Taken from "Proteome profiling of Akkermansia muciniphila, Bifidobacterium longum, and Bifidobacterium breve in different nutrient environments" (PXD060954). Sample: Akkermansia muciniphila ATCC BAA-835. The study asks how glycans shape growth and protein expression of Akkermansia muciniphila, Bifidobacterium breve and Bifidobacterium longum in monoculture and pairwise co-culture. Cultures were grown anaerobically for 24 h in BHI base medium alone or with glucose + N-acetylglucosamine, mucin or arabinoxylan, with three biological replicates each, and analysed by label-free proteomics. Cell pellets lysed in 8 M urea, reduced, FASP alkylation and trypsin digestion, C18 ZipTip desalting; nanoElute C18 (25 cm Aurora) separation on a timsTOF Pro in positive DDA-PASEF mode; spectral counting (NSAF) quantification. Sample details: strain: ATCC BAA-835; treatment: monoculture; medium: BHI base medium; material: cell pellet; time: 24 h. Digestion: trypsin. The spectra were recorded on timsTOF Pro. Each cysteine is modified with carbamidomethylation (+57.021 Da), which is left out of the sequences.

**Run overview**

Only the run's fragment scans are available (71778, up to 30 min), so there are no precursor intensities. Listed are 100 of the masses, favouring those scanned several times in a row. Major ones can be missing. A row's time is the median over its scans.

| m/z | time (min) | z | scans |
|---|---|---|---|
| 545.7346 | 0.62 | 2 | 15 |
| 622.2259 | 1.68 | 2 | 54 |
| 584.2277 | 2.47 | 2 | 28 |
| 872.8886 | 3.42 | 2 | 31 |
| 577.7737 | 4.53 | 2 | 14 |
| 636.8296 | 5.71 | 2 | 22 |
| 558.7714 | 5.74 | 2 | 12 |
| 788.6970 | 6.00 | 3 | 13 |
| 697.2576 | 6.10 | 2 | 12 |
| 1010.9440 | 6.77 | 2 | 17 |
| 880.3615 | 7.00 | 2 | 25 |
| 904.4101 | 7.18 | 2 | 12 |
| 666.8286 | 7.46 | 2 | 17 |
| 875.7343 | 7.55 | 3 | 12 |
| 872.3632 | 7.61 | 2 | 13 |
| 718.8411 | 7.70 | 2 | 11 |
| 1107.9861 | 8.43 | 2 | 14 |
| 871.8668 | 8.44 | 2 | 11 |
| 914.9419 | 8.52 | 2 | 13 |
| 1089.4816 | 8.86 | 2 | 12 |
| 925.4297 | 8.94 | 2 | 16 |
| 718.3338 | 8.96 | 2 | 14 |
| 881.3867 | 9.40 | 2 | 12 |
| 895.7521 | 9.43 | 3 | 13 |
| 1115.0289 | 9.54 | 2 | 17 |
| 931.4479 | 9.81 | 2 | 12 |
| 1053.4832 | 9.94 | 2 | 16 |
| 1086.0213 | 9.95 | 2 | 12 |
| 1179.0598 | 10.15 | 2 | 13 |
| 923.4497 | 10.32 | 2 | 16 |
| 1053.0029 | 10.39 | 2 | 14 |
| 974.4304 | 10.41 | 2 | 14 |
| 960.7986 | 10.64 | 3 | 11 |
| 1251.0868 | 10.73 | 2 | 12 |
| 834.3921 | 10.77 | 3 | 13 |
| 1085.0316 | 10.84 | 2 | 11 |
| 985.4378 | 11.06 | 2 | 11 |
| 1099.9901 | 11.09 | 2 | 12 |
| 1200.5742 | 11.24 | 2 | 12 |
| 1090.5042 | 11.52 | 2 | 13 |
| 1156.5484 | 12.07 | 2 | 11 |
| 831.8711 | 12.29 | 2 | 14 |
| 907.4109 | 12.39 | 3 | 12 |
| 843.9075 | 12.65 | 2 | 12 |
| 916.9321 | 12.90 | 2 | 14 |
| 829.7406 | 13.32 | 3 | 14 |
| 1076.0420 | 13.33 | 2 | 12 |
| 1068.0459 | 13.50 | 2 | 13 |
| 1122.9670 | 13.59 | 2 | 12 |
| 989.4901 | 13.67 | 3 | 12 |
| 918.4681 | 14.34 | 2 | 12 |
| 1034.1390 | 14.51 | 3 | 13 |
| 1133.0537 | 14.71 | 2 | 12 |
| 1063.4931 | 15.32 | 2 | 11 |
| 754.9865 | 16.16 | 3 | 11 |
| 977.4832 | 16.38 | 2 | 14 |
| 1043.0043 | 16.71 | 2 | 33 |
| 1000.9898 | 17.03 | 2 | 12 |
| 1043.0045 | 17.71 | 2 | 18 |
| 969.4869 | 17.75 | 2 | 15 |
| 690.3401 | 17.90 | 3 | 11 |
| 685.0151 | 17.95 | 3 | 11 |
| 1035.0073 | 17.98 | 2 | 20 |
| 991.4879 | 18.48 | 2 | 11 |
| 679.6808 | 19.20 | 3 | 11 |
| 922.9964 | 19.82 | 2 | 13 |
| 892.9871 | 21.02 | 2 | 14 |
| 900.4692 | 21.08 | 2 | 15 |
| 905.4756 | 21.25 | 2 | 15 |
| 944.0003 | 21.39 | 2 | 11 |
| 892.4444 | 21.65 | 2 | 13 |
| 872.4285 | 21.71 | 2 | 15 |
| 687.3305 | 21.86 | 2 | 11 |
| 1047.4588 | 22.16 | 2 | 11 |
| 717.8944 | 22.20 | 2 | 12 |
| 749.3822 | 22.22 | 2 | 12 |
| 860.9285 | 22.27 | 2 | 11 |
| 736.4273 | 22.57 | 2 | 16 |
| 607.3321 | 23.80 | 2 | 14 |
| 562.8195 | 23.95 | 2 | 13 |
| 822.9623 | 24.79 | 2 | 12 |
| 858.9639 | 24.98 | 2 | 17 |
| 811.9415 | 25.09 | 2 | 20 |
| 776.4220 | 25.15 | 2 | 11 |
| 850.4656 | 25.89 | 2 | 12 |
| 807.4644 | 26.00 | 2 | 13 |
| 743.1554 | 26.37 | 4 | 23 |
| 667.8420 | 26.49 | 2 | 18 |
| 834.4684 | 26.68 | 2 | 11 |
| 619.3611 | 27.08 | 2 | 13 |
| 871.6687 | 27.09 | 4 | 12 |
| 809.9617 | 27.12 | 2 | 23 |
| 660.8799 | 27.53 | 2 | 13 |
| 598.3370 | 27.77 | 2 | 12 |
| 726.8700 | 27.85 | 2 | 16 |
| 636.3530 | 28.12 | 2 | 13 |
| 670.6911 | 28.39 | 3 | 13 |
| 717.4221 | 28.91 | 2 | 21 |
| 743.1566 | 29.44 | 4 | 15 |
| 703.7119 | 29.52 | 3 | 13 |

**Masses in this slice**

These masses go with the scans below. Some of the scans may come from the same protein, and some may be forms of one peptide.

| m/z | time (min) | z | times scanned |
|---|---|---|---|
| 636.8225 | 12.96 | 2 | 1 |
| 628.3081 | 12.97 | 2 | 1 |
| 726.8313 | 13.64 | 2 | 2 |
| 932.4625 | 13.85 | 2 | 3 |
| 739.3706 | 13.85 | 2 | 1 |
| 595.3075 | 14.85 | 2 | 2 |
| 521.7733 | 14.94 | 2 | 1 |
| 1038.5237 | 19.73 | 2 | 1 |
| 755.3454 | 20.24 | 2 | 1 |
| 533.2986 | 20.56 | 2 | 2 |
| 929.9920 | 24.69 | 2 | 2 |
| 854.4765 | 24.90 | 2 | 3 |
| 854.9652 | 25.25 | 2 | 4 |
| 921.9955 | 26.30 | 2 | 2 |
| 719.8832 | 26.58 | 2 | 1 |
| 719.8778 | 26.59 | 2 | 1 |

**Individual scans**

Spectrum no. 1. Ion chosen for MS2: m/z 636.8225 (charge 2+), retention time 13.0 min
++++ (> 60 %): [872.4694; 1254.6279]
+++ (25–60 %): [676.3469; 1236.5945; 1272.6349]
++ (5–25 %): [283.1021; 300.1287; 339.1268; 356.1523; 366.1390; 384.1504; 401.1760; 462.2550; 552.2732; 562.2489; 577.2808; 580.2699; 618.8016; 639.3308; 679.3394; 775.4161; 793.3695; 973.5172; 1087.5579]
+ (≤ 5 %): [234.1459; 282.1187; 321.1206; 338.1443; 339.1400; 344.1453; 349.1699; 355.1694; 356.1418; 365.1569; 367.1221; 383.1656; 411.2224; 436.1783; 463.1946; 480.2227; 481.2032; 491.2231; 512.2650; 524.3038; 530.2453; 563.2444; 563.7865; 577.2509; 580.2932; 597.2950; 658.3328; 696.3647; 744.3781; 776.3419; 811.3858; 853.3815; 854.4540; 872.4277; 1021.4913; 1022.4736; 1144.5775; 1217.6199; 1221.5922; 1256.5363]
Ions assigned: 234.15 [y2 +SK]; 349.17 [y3 +D]; 462.26 [y4 +L]; 577.28 [y5 +D]; 676.35 [y6 +V]; 775.42 [y7 +V]; 872.47 [y8 +P]; 973.52 [y9 +T]; 1087.56 [y10 +N]; 1144.58 [y11 +G]; 300.13 [b3 +QGN]; 401.18 [b4 +T]; 597.30 [b6 +PV]; 696.36 [b7 +V]; 811.39 [b8 +D]; 658.33 [y6-18]; 854.45 [y8-18]; 563.79 [y11-18^2+]; 282.12 [b3-18]; 283.10 [b3-17]; 383.17 [b4-18]; 384.15 [b4-17]; 480.22 [b5-18]; 481.20 [b5-17]; 580.27 [b6-17]; 679.34 [b7-17]; 1021.49 [b10-18]; 1022.47 [b10-17]; 1272.63 [precursor]; 344.15 [int(DLD)]; 411.22 [int(PVVD)]; 524.30 [int(PVVDL)]; 639.33 [int(PVVDLD)]
Top hit: QGNTPVVDLDSK 99%
Protein: UTP--glucose-1-phosphate uridylyltransferase (Amuc_1741, B2UMK3)

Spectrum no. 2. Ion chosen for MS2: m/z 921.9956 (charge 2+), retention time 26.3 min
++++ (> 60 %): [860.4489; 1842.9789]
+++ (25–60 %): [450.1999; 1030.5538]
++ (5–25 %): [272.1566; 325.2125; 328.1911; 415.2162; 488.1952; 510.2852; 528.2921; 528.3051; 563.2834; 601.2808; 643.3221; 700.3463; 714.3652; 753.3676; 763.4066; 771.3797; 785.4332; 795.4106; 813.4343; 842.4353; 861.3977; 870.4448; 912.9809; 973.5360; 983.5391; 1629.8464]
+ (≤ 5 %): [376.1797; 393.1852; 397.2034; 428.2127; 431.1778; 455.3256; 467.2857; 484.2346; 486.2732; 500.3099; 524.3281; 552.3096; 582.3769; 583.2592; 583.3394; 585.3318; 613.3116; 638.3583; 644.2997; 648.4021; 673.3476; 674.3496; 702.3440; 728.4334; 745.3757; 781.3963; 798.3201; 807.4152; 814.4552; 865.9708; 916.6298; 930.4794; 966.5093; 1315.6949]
Ions assigned: 393.19 [y3 +MDK]; 450.20 [y4 +G]; 563.28 [y5 +I]; 763.41 [y7 +SL]; 860.45 [y8 +P]; 973.54 [y9 +L]; 1030.55 [y10 +G]; 1315.69 [y13 +DGL]; 328.19 [b3 +LVD]; 415.22 [b4 +S]; 528.31 [b5 +L]; 643.32 [b6 +D]; 700.35 [b7 +G]; 813.43 [b8 +L]; 870.44 [b9 +G]; 983.54 [b10 +L]; 842.44 [y8-18]; 807.42 [y16-17^2+]; 397.20 [b4-18]; 510.29 [b5-18]; 795.41 [b8-18]; 500.31 [a5]; 785.43 [a8]; 912.98 [precursor-18^2+]; 1842.98 [precursor]; 431.18 [int(DSLD)]
Top hit: LVDSLDGLGLPSLIGMDK 99%
Protein: UTP--glucose-1-phosphate uridylyltransferase (Amuc_1741, B2UMK3)

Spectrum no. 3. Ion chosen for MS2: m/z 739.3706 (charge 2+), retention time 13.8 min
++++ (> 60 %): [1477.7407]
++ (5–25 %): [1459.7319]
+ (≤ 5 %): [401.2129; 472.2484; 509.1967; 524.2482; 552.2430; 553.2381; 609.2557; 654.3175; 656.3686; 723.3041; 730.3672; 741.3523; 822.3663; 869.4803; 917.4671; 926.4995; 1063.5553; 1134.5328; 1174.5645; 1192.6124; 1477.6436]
Ions assigned: 401.21 [y3 +PER]; 472.25 [y4 +A]; 656.37 [y6 +AL]; 869.48 [y8 +NV]; 926.50 [y9 +G]; 1063.56 [y10 +H]; 1192.61 [y11 +E]; 654.32 [y12^2+ +D]; 552.24 [b5]; 609.26 [b6 +G]; 723.30 [b7 +N]; 822.37 [b8 +V]; 1174.56 [b12]; 730.37 [precursor-18^2+]
Top hit: AVDEHGNVALAPER 99%
Protein: UTP--glucose-1-phosphate uridylyltransferase (Amuc_1741, B2UMK3)

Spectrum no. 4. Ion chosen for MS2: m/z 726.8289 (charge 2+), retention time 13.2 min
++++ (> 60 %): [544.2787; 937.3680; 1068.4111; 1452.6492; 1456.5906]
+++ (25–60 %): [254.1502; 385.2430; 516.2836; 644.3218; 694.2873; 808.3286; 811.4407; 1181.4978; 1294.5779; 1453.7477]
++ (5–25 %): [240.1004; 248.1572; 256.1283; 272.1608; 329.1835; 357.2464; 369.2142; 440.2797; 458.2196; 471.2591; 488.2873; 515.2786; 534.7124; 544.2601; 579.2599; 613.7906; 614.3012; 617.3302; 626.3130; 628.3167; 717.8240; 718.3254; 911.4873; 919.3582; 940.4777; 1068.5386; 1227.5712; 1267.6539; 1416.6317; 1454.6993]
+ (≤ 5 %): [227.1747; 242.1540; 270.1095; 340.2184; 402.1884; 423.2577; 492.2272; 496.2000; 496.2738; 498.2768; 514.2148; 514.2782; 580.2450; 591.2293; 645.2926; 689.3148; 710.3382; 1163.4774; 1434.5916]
Ions assigned: 248.16 [y2 +TK]; 492.23 [y4 +DE]; 579.26 [y5 +S]; 694.29 [y6 +D]; 808.33 [y7 +N]; 937.37 [y8 +E]; 1068.41 [y9 +M]; 534.71 [y9^2+]; 1181.50 [y10 +L]; 1294.58 [y11 +L]; 272.16 [b3 +GTL]; 385.24 [b4 +L]; 516.28 [b5 +M]; 919.36 [y8-18]; 1163.48 [y10-18]; 689.31 [y12-18^2+]; 254.15 [b3-18]; 498.28 [b5-18]; 357.25 [a4]; 488.29 [a5]; 717.82 [precursor-18^2+]; 1452.65 [precursor]; 227.17 [int(LL)]; 718.33 [precursor-18^2+ iso1]
Top hit: GTLLMENDSDETK 99%
Protein: UTP--glucose-1-phosphate uridylyltransferase (Amuc_1741, B2UMK3)

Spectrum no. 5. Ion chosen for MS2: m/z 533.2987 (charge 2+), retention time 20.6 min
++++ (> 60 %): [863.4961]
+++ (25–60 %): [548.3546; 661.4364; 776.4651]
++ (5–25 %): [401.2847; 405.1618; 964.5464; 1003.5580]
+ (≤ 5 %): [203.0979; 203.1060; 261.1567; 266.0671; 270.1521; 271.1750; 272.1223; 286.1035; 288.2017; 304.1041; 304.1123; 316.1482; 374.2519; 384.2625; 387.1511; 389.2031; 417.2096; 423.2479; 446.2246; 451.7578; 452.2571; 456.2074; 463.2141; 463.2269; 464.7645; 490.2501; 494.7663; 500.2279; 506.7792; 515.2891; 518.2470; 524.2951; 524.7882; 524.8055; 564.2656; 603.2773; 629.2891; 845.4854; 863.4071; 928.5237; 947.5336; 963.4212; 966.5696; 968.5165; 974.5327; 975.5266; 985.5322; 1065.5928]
Ions assigned: 288.20 [y2 +LR]; 401.28 [y3 +L]; 548.35 [y4 +F]; 661.44 [y5 +L]; 776.47 [y6 +D]; 863.50 [y7 +S]; 964.55 [y8 +T]; 203.11 [b2 +TT]; 405.16 [b4 +SD]; 518.25 [b5 +L]; 271.18 [y2-17]; 384.26 [y3-17]; 845.49 [y7-18]; 423.25 [y7-18^2+]; 272.12 [b3-18]; 387.15 [b4-18]; 500.23 [b5-18]; 490.25 [a5]; 524.30 [precursor-18^2+]; 524.79 [precursor-17^2+]; 1065.59 [precursor]; 286.10 [int(TSD-18)]; 304.11 [int(TSD)]; 316.15 [int(SDL)]
Top hit: TTSDLFLLR 99%
Protein: UTP--glucose-1-phosphate uridylyltransferase (Amuc_1741, B2UMK3)

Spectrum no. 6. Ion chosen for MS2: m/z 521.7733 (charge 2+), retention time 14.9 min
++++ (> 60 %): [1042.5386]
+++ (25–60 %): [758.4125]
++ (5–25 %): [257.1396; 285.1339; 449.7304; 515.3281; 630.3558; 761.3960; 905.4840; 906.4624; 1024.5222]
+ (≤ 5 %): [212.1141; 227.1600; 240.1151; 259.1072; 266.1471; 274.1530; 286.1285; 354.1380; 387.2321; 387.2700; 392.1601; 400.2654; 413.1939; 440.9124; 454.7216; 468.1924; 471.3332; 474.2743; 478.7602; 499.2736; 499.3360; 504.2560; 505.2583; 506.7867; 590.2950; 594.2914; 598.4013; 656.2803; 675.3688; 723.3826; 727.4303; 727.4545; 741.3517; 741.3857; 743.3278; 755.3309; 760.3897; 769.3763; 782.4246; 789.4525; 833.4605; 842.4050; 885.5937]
Ions assigned: 387.27 [y3 +VLR]; 515.33 [y5 +GA]; 630.36 [y6 +D]; 758.41 [y7 +Q]; 905.48 [y8 +F]; 285.13 [b2 +HF]; 413.19 [b3 +Q]; 656.28 [b6 +DGA]; 741.39 [y7-17]; 257.14 [a2]; 1042.54 [precursor]
Top hit: HFQDGAVLR 99%
Protein: UTP--glucose-1-phosphate uridylyltransferase (Amuc_1741, B2UMK3)

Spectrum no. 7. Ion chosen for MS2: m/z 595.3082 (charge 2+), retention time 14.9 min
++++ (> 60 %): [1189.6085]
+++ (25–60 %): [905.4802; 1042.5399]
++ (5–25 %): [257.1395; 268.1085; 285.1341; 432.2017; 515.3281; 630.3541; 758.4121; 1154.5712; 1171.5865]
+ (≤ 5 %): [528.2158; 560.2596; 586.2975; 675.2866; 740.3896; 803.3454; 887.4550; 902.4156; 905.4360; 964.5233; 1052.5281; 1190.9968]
Relative to scan 6, the neutral mass is about 147.07 Da heavier. The peaks in common include scan 6's y5, y6, y7 and y8. Shifted by that mass: that scan's b2 to 432.20 (b3 here), b3 to 560.26 (b4 here), b6 to 803.35 (b7 here).
Ions assigned: 515.33 [y5]; 630.35 [y6 +D]; 758.41 [y7 +Q]; 905.48 [y8 +F]; 1042.54 [y9 +H]; 285.13 [b2 +FH]; 432.20 [b3 +F]; 560.26 [b4 +Q]; 675.29 [b5 +D]; 803.35 [b7 +GA]; 902.42 [b8 +V]; 257.14 [a2]; 586.30 [precursor-18^2+]; 1189.61 [precursor]; 528.22 [int(HFQD)]
Top hit: FHFQDGAVLR 99%
Protein: UTP--glucose-1-phosphate uridylyltransferase (Amuc_1741, B2UMK3)

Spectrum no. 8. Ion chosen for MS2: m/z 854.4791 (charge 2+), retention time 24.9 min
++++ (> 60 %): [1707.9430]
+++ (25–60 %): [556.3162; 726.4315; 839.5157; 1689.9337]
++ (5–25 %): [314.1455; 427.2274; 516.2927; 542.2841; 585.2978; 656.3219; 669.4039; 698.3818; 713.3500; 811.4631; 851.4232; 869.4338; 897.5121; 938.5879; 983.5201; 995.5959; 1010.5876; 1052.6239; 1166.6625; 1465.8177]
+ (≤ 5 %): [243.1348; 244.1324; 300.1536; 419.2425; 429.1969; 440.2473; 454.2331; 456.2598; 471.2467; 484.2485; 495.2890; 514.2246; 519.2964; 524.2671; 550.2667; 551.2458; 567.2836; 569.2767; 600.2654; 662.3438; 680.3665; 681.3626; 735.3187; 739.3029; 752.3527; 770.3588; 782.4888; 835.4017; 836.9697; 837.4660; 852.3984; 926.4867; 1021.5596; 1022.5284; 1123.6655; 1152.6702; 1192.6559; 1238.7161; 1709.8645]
Ions assigned: 419.24 [y3 +MIR]; 516.29 [y4 +P]; 726.43 [y6 +PL]; 839.52 [y7 +L]; 938.59 [y8 +V]; 995.60 [y9 +G]; 1052.62 [y10 +G]; 1166.66 [y11 +N]; 1465.82 [y14 +LDA]; 243.13 [b2 +EI]; 471.25 [b4 +LD]; 542.28 [b5 +A]; 656.32 [b6 +N]; 713.35 [b7 +G]; 770.36 [b8 +G]; 869.43 [b9 +V]; 1192.66 [b12 +LPL]; 524.27 [b5-18]; 752.35 [b8-18]; 851.42 [b9-18]; 852.40 [b9-17]; 1707.94 [precursor]; 300.15 [int(LDA)]
Top hit: EILDANGGVLPLPMIR 99%
Protein: UTP--glucose-1-phosphate uridylyltransferase (Amuc_1741, B2UMK3)

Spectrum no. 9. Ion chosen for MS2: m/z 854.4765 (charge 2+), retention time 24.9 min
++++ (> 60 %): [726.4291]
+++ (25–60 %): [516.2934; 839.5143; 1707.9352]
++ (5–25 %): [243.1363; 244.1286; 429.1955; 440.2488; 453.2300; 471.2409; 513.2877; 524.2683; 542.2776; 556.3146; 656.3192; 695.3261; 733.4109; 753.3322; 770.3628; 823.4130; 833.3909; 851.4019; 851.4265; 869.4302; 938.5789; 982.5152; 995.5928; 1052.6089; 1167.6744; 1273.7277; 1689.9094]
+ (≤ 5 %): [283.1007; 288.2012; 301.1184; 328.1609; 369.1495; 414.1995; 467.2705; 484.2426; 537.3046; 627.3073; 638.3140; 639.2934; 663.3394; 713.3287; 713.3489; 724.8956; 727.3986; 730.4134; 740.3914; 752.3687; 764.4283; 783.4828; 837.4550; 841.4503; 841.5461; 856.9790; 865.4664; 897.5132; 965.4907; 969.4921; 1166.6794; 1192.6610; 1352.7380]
The same precursor as scan 8 and at about the same time. Shared peaks include that scan's b12, y4, y6, y7, y8, y9, y10 and y11.
Ions assigned: 288.20 [y2 +IR]; 516.29 [y4 +PM]; 726.43 [y6 +PL]; 839.51 [y7 +L]; 938.58 [y8 +V]; 995.59 [y9 +G]; 1052.61 [y10 +G]; 1166.68 [y11 +N]; 1352.74 [y13 +DA]; 733.41 [y14^2+ +L]; 243.14 [b2 +EI]; 471.24 [b4 +LD]; 542.28 [b5 +A]; 656.32 [b6 +N]; 713.35 [b7 +G]; 770.36 [b8 +G]; 869.43 [b9 +V]; 982.52 [b10 +L]; 1192.66 [b12 +PL]; 724.90 [y14-17^2+]; 453.23 [b4-18]; 524.27 [b5-18]; 638.31 [b6-18]; 639.29 [b6-17]; 695.33 [b7-18]; 753.33 [b8-17]; 851.43 [b9-18]; 965.49 [b10-17]; 1707.94 [precursor]; 328.16 [int(NGGV)]; 414.20 [int(LDAN)]
Top hit: EILDANGGVLPLPMIR 99%
Protein: UTP--glucose-1-phosphate uridylyltransferase (Amuc_1741, B2UMK3)

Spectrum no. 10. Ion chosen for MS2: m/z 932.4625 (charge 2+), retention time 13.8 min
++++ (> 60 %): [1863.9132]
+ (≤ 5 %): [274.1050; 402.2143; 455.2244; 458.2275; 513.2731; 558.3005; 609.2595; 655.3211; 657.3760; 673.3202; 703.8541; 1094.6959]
Ions assigned: 703.85 [y13^2+]; 274.11 [b3 +SDA]; 458.23 [b5 +IA]; 455.22 [y4-17]; 1863.91 [precursor]
Top hit: SDAIAVDEHGNVALAPER 60% or another sequence or form 40%
Protein: UTP--glucose-1-phosphate uridylyltransferase (Amuc_1741, B2UMK3), if the peptide is right

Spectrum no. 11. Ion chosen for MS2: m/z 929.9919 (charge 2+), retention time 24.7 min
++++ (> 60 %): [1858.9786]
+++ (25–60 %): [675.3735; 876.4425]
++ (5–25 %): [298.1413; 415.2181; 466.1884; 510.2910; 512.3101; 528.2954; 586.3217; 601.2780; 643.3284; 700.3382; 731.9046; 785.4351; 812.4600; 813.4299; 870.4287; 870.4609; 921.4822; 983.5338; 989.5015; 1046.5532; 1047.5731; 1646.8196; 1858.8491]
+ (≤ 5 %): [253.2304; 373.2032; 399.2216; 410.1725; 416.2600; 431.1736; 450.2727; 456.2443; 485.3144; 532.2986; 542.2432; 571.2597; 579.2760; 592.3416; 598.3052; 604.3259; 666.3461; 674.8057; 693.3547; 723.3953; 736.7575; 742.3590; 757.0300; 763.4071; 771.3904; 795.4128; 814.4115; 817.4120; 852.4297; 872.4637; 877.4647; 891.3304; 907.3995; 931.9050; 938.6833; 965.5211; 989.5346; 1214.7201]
Against scan 2, this peptide measures about 15.99 Da heavier. The peaks in common include scan 2's b4, b5, b6, b7, b8, b9 and b10. Shifted by that mass: scan 2's y4 to 466.19, y5 to 579.28, y8 to 876.44, y9 to 989.53, y10 to 1046.55.
Ions assigned: 466.19 [y4]; 579.28 [y5 +I]; 876.44 [y8 +PSL]; 989.53 [y9 +L]; 1046.55 [y10 +G]; 666.35 [y13^2+ +DGL]; 1646.82 [y16 +DSL]; 415.22 [b4]; 528.30 [b5 +L]; 643.33 [b6 +D]; 700.34 [b7 +G]; 813.43 [b8 +L]; 870.46 [b9 +G]; 983.53 [b10 +L]; 510.29 [b5-18]; 795.41 [b8-18]; 852.43 [b9-18]; 965.52 [b10-18]; 785.44 [a8]; 921.48 [precursor-17^2+]; 1858.98 [precursor]; 399.22 [int(LDGL)]; 431.17 [int(DSLD)]
Top hit: LVDSLDGLGLPSLIGM(ox)DK 99%
Protein: UTP--glucose-1-phosphate uridylyltransferase (Amuc_1741, B2UMK3)

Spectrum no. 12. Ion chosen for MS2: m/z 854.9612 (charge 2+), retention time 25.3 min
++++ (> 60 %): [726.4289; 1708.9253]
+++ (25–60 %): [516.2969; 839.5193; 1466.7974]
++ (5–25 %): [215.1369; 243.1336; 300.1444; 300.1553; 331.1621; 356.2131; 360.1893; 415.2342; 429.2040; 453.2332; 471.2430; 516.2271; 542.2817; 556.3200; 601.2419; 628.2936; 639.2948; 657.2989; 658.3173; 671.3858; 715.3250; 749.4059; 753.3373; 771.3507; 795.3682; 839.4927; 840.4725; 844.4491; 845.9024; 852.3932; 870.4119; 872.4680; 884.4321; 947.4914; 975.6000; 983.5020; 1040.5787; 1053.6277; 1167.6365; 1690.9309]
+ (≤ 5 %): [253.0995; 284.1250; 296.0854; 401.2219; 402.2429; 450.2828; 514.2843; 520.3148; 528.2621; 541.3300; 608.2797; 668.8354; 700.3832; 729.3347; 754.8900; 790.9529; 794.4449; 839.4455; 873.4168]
Compared with scan 8, the neutral mass is about 0.96 Da heavier. Recurring here: scan 8's b2, b4, b5, y4, y6 and y7. Moved by the same mass: scan 8's b6 to 657.30, b9 to 870.41, y11 to 1167.64, y14 to 1466.80.
Ions assigned: 516.30 [y4]; 726.43 [y6 +PL]; 839.52 [y7 +L]; 1167.64 [y11]; 1466.80 [y14 +LDA]; 243.13 [b2 +EI]; 356.21 [b3 +L]; 471.24 [b4 +D]; 542.28 [b5 +A]; 657.30 [b6 +N(deam)]; 771.35 [b8 +GG]; 870.41 [b9 +V]; 983.50 [b10 +L]; 453.23 [b4-18]; 639.29 [b6-18]; 753.34 [b8-18]; 852.39 [b9-18]; 215.14 [a2]; 514.28 [a5]; 1708.93 [precursor]; 300.16 [int(LDA)]
Top hit: EILDAN(deam)GGVLPLPMIR 90%
Protein: UTP--glucose-1-phosphate uridylyltransferase (Amuc_1741, B2UMK3)

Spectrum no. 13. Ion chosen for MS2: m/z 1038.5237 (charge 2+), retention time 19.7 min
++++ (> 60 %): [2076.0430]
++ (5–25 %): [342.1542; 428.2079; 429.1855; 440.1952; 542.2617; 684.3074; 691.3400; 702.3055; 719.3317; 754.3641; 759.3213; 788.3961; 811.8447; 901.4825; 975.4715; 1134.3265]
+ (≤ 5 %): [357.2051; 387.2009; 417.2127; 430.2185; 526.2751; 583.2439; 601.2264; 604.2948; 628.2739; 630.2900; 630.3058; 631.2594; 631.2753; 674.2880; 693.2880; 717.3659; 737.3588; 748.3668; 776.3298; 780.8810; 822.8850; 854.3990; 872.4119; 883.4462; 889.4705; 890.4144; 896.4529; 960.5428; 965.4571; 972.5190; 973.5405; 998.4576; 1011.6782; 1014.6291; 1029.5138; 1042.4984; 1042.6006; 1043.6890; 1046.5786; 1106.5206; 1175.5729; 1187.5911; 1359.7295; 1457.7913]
Ions assigned: 417.21 [y3 +QNR]; 717.37 [y7]; 788.40 [y8 +A]; 901.48 [y9 +I]; 972.52 [y10 +A]; 1187.59 [y13 +GSA]; 719.33 [b7]; 1175.57 [b13]; 542.26 [y5-17]; 387.20 [b4-18]; 630.29 [b6-18]; 631.28 [b6-17]; 702.31 [b7-17]; 759.32 [b8-17]; 872.41 [b9-17]; 691.34 [a7]; 1029.51 [precursor-18^2+]; 2076.04 [precursor]
Top hit: GLFSNEAGLGSAAIASAAAQNR 90%
Protein: Amino acid carrier protein (Amuc_0040, B2UL98)

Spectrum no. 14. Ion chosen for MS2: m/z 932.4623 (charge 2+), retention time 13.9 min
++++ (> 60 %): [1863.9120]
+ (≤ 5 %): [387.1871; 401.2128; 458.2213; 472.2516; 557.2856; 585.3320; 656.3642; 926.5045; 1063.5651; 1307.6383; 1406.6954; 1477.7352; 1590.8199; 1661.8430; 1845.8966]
Compared with scan 3, this peptide measures about 386.18 Da heavier. Recurring here: that scan's y3, y4, y6, y9 and y10.
Ions assigned: 401.21 [y3 +PER]; 472.25 [y4 +A]; 585.33 [y5 +L]; 656.36 [y6 +A]; 926.50 [y9 +GNV]; 1063.57 [y10 +H]; 1307.64 [y12 +DE]; 1406.70 [y13 +V]; 1477.74 [y14 +A]; 1590.82 [y15 +I]; 1661.84 [y16 +A]; 387.19 [b4]; 458.22 [b5 +A]; 557.29 [b6 +V]; 1863.91 [precursor]
Top hit: SDAIAVDEHGNVALAPER 99%
Protein: UTP--glucose-1-phosphate uridylyltransferase (Amuc_1741, B2UMK3)

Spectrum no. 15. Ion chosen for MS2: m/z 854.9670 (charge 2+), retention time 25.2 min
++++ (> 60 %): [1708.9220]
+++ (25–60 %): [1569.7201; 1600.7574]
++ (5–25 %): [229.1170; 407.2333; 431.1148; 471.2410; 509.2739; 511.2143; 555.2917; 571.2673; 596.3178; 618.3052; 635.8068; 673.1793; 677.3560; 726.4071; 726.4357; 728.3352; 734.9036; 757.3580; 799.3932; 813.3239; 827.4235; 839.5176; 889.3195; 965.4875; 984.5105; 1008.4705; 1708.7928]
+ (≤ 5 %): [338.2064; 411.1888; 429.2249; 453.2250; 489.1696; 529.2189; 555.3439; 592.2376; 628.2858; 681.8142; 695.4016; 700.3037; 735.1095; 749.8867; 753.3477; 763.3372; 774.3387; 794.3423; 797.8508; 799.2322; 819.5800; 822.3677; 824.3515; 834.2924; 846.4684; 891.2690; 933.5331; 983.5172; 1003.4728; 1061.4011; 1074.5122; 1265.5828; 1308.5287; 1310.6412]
Ions assigned: 726.44 [y6]; 839.52 [y7 +L]; 677.36 [y13^2+]; 471.24 [b4]; 983.52 [b10]; 338.21 [b3-18]; 753.35 [b8-18]; 965.49 [b10-18]; 846.47 [precursor-17^2+]; 1708.92 [precursor]
Top hit: EILDAN(deam)GGVLPLPMIR 40% or another sequence or form 60%
Protein: UTP--glucose-1-phosphate uridylyltransferase (Amuc_1741, B2UMK3), if the peptide is right

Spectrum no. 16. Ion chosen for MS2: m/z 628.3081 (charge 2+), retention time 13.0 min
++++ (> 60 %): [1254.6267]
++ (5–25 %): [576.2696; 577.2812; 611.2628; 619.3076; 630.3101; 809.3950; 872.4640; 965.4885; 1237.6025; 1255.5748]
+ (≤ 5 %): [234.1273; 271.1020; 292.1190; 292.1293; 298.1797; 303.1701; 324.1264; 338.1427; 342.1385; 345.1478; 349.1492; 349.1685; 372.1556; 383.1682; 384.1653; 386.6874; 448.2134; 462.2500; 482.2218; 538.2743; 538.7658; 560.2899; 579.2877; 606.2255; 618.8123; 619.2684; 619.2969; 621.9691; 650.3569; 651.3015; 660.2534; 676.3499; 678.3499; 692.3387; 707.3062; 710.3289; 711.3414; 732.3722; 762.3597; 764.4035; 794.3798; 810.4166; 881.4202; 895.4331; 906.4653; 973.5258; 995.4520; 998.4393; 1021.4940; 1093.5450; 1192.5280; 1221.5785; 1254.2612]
Relative to scan 1, the neutral mass is about 17.03 Da lighter. The peaks in common include that scan's y3, y4, y5, y6, y8 and y9.
Ions assigned: 349.17 [y3 +DSK]; 462.25 [y4 +L]; 577.28 [y5 +D]; 676.35 [y6 +V]; 872.46 [y8 +PV]; 973.53 [y9 +T]; 794.38 [b8]; 619.31 [precursor-18^2+]
Top hit: (pyro)-QGNTPVVDLDSK 90%
Protein: UTP--glucose-1-phosphate uridylyltransferase (Amuc_1741, B2UMK3)

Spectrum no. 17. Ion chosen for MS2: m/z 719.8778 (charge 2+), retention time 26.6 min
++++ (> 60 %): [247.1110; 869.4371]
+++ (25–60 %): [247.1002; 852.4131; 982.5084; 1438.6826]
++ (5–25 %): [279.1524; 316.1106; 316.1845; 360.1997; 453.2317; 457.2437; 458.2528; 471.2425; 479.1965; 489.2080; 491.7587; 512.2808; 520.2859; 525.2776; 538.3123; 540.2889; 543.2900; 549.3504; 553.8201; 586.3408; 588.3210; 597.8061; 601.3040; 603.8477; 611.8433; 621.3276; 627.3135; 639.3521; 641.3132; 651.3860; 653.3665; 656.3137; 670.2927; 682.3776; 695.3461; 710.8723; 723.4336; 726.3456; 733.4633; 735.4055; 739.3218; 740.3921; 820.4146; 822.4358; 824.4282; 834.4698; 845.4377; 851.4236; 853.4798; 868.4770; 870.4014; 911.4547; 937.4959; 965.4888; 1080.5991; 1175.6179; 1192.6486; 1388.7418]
Relative to scan 9, the neutral mass is about 269.20 Da lighter. The peaks in common include scan 9's b4, b6, b9, b10 and b12. Moved by the same mass: that scan's y6 to 457.24 (y4 here).
Ions assigned: 247.11 [y2 +PM]; 360.20 [y3 +L]; 457.24 [y4 +P]; 471.24 [b4]; 656.31 [b6 +AN]; 869.44 [b9 +GGV]; 982.51 [b10 +L]; 1192.65 [b12 +PL]; 453.23 [b4-18]; 695.35 [b7-18]; 851.42 [b9-18]; 852.41 [b9-17]; 965.49 [b10-17]; 1175.62 [b12-17]; 710.87 [precursor-18^2+]
Top hit: EILDANGGVLPLPM 85% or another sequence or form 15%
Protein: UTP--glucose-1-phosphate uridylyltransferase (Amuc_1741, B2UMK3)

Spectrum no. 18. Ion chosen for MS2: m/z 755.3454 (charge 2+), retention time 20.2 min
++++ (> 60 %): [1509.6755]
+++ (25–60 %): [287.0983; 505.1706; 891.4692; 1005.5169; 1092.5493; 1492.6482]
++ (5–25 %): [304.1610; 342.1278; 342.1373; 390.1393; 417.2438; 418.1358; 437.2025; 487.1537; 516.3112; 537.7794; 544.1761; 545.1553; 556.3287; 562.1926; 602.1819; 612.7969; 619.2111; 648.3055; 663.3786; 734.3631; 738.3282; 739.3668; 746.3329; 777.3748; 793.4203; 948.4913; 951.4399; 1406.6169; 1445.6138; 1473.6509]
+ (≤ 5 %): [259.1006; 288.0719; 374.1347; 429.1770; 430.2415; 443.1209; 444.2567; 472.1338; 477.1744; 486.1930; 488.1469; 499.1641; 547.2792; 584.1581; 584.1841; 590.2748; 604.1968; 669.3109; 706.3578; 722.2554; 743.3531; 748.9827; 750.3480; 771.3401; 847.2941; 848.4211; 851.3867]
Ions assigned: 304.16 [y2 +ER]; 417.24 [y3 +L]; 516.31 [y4 +V]; 663.38 [y5 +F]; 891.47 [y7 +PM]; 948.49 [y8 +G]; 1005.52 [y9 +G]; 1092.55 [y10 +S]; 669.31 [y12^2+ +NM]; 287.10 [b3 +DGN]; 418.14 [b4 +M]; 505.17 [b5 +S]; 562.19 [b6 +G]; 619.21 [b7 +G]; 847.29 [b9 +PM]; 537.78 [y10-18^2+]; 487.15 [b5-18]; 488.15 [b5-17]; 544.18 [b6-18]; 545.16 [b6-17]; 602.18 [b7-17]; 259.10 [a3]; 390.14 [a4]; 477.17 [a5]; 746.33 [precursor-18^2+]; 1509.68 [precursor]
Top hit: DGNMSGGPMFVLER 99%
Protein: Amino acid carrier protein (Amuc_0040, B2UL98)

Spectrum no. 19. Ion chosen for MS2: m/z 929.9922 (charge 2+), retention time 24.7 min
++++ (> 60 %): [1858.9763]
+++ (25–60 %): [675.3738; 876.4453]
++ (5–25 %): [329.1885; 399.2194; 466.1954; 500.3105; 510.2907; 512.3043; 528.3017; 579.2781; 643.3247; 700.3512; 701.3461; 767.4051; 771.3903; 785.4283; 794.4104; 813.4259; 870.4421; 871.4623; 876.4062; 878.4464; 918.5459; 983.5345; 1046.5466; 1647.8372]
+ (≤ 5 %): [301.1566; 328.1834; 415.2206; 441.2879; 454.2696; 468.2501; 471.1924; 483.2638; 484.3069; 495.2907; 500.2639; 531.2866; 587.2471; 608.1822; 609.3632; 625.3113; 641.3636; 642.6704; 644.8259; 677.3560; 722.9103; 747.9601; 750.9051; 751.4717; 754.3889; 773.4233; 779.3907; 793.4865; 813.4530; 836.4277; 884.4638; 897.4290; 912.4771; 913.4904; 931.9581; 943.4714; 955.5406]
The same precursor as scan 11 and at about the same time. The peaks in common include scan 11's b7, b8, b9, b10, y4, y5, y8 and y10.
Ions assigned: 466.20 [y4]; 579.28 [y5 +I]; 779.39 [y7 +SL]; 876.45 [y8 +P]; 1046.55 [y10 +GL]; 328.18 [b3 +LVD]; 415.22 [b4 +S]; 528.30 [b5 +L]; 643.32 [b6 +D]; 700.35 [b7 +G]; 813.43 [b8 +L]; 870.44 [b9 +G]; 983.53 [b10 +L]; 510.29 [b5-18]; 625.31 [b6-18]; 955.54 [a10]; 1858.98 [precursor]; 399.22 [int(LDGL)]
Top hit: LVDSLDGLGLPSLIGM(ox)DK 99%
Protein: UTP--glucose-1-phosphate uridylyltransferase (Amuc_1741, B2UMK3)

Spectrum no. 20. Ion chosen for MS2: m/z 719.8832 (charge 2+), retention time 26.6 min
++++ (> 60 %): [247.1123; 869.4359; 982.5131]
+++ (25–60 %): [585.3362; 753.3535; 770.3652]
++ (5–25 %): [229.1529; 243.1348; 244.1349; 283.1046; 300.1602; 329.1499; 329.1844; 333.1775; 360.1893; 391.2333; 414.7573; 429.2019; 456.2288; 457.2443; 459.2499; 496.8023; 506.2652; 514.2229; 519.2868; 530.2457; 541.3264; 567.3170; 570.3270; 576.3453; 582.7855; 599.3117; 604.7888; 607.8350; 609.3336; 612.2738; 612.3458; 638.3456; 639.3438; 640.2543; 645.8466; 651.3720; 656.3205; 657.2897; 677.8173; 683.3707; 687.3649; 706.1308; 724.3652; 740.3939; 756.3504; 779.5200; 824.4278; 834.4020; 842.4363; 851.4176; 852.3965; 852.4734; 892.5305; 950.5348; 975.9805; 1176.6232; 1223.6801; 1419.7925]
The same precursor as scan 17 and at about the same time. The peaks in common include that scan's b6, b9, b10, y2 and y4.
Ions assigned: 247.11 [y2 +PM]; 360.19 [y3 +L]; 457.24 [y4 +P]; 570.33 [y5 +L]; 243.13 [b2 +EI]; 656.32 [b6]; 770.37 [b8 +GG]; 869.44 [b9 +V]; 982.51 [b10 +L]; 851.42 [b9-18]; 852.40 [b9-17]
Top hit: EILDANGGVLPLPM 99%
Protein: UTP--glucose-1-phosphate uridylyltransferase (Amuc_1741, B2UMK3)

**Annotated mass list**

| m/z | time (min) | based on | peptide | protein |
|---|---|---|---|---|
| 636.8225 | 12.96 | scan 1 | QGNTPVVDLDSK | UTP--glucose-1-phosphate uridylyltransferase (B2UMK3) |
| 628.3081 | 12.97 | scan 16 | (pyro)-QGNTPVVDLDSK | UTP--glucose-1-phosphate uridylyltransferase (B2UMK3) |
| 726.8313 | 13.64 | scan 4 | GTLLMENDSDETK | UTP--glucose-1-phosphate uridylyltransferase (B2UMK3) |
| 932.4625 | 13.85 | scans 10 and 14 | SDAIAVDEHGNVALAPER | UTP--glucose-1-phosphate uridylyltransferase (B2UMK3) |
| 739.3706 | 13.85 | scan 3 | AVDEHGNVALAPER | UTP--glucose-1-phosphate uridylyltransferase (B2UMK3) |
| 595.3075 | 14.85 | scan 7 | FHFQDGAVLR | UTP--glucose-1-phosphate uridylyltransferase (B2UMK3) |
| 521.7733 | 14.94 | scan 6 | HFQDGAVLR | UTP--glucose-1-phosphate uridylyltransferase (B2UMK3) |
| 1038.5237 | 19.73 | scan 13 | GLFSNEAGLGSAAIASAAAQNR | Amino acid carrier protein (B2UL98) |
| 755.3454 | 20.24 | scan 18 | DGNMSGGPMFVLER | Amino acid carrier protein (B2UL98) |
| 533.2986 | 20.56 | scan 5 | TTSDLFLLR | UTP--glucose-1-phosphate uridylyltransferase (B2UMK3) |
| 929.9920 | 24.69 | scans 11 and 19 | LVDSLDGLGLPSLIGM(ox)DK | UTP--glucose-1-phosphate uridylyltransferase (B2UMK3) |
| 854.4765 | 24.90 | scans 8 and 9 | EILDANGGVLPLPMIR | UTP--glucose-1-phosphate uridylyltransferase (B2UMK3) |
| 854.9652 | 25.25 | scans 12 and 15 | EILDAN(deam)GGVLPLPMIR | UTP--glucose-1-phosphate uridylyltransferase (B2UMK3) |
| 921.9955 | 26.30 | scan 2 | LVDSLDGLGLPSLIGMDK | UTP--glucose-1-phosphate uridylyltransferase (B2UMK3) |
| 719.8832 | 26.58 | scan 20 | EILDANGGVLPLPM | UTP--glucose-1-phosphate uridylyltransferase (B2UMK3) |
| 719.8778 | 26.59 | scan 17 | EILDANGGVLPLPM | UTP--glucose-1-phosphate uridylyltransferase (B2UMK3) |

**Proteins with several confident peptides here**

- Scans 1, 2, 3, 4, 5, 6, 7, 8, 9, 11, 12, 14, 16, 17, 19 and 20: 10 peptides of UTP--glucose-1-phosphate uridylyltransferase (Amuc_1741, B2UMK3). These scans cover residues 301-316, 363-401, 405-422 and 429-451 of its 461 residues. Scans 10 and 15 may belong here too.
- Scans 13 and 18: 2 peptides of Amino acid carrier protein (Amuc_0040, B2UL98). These scans cover residues 136-149 and 281-302 of its 469 residues.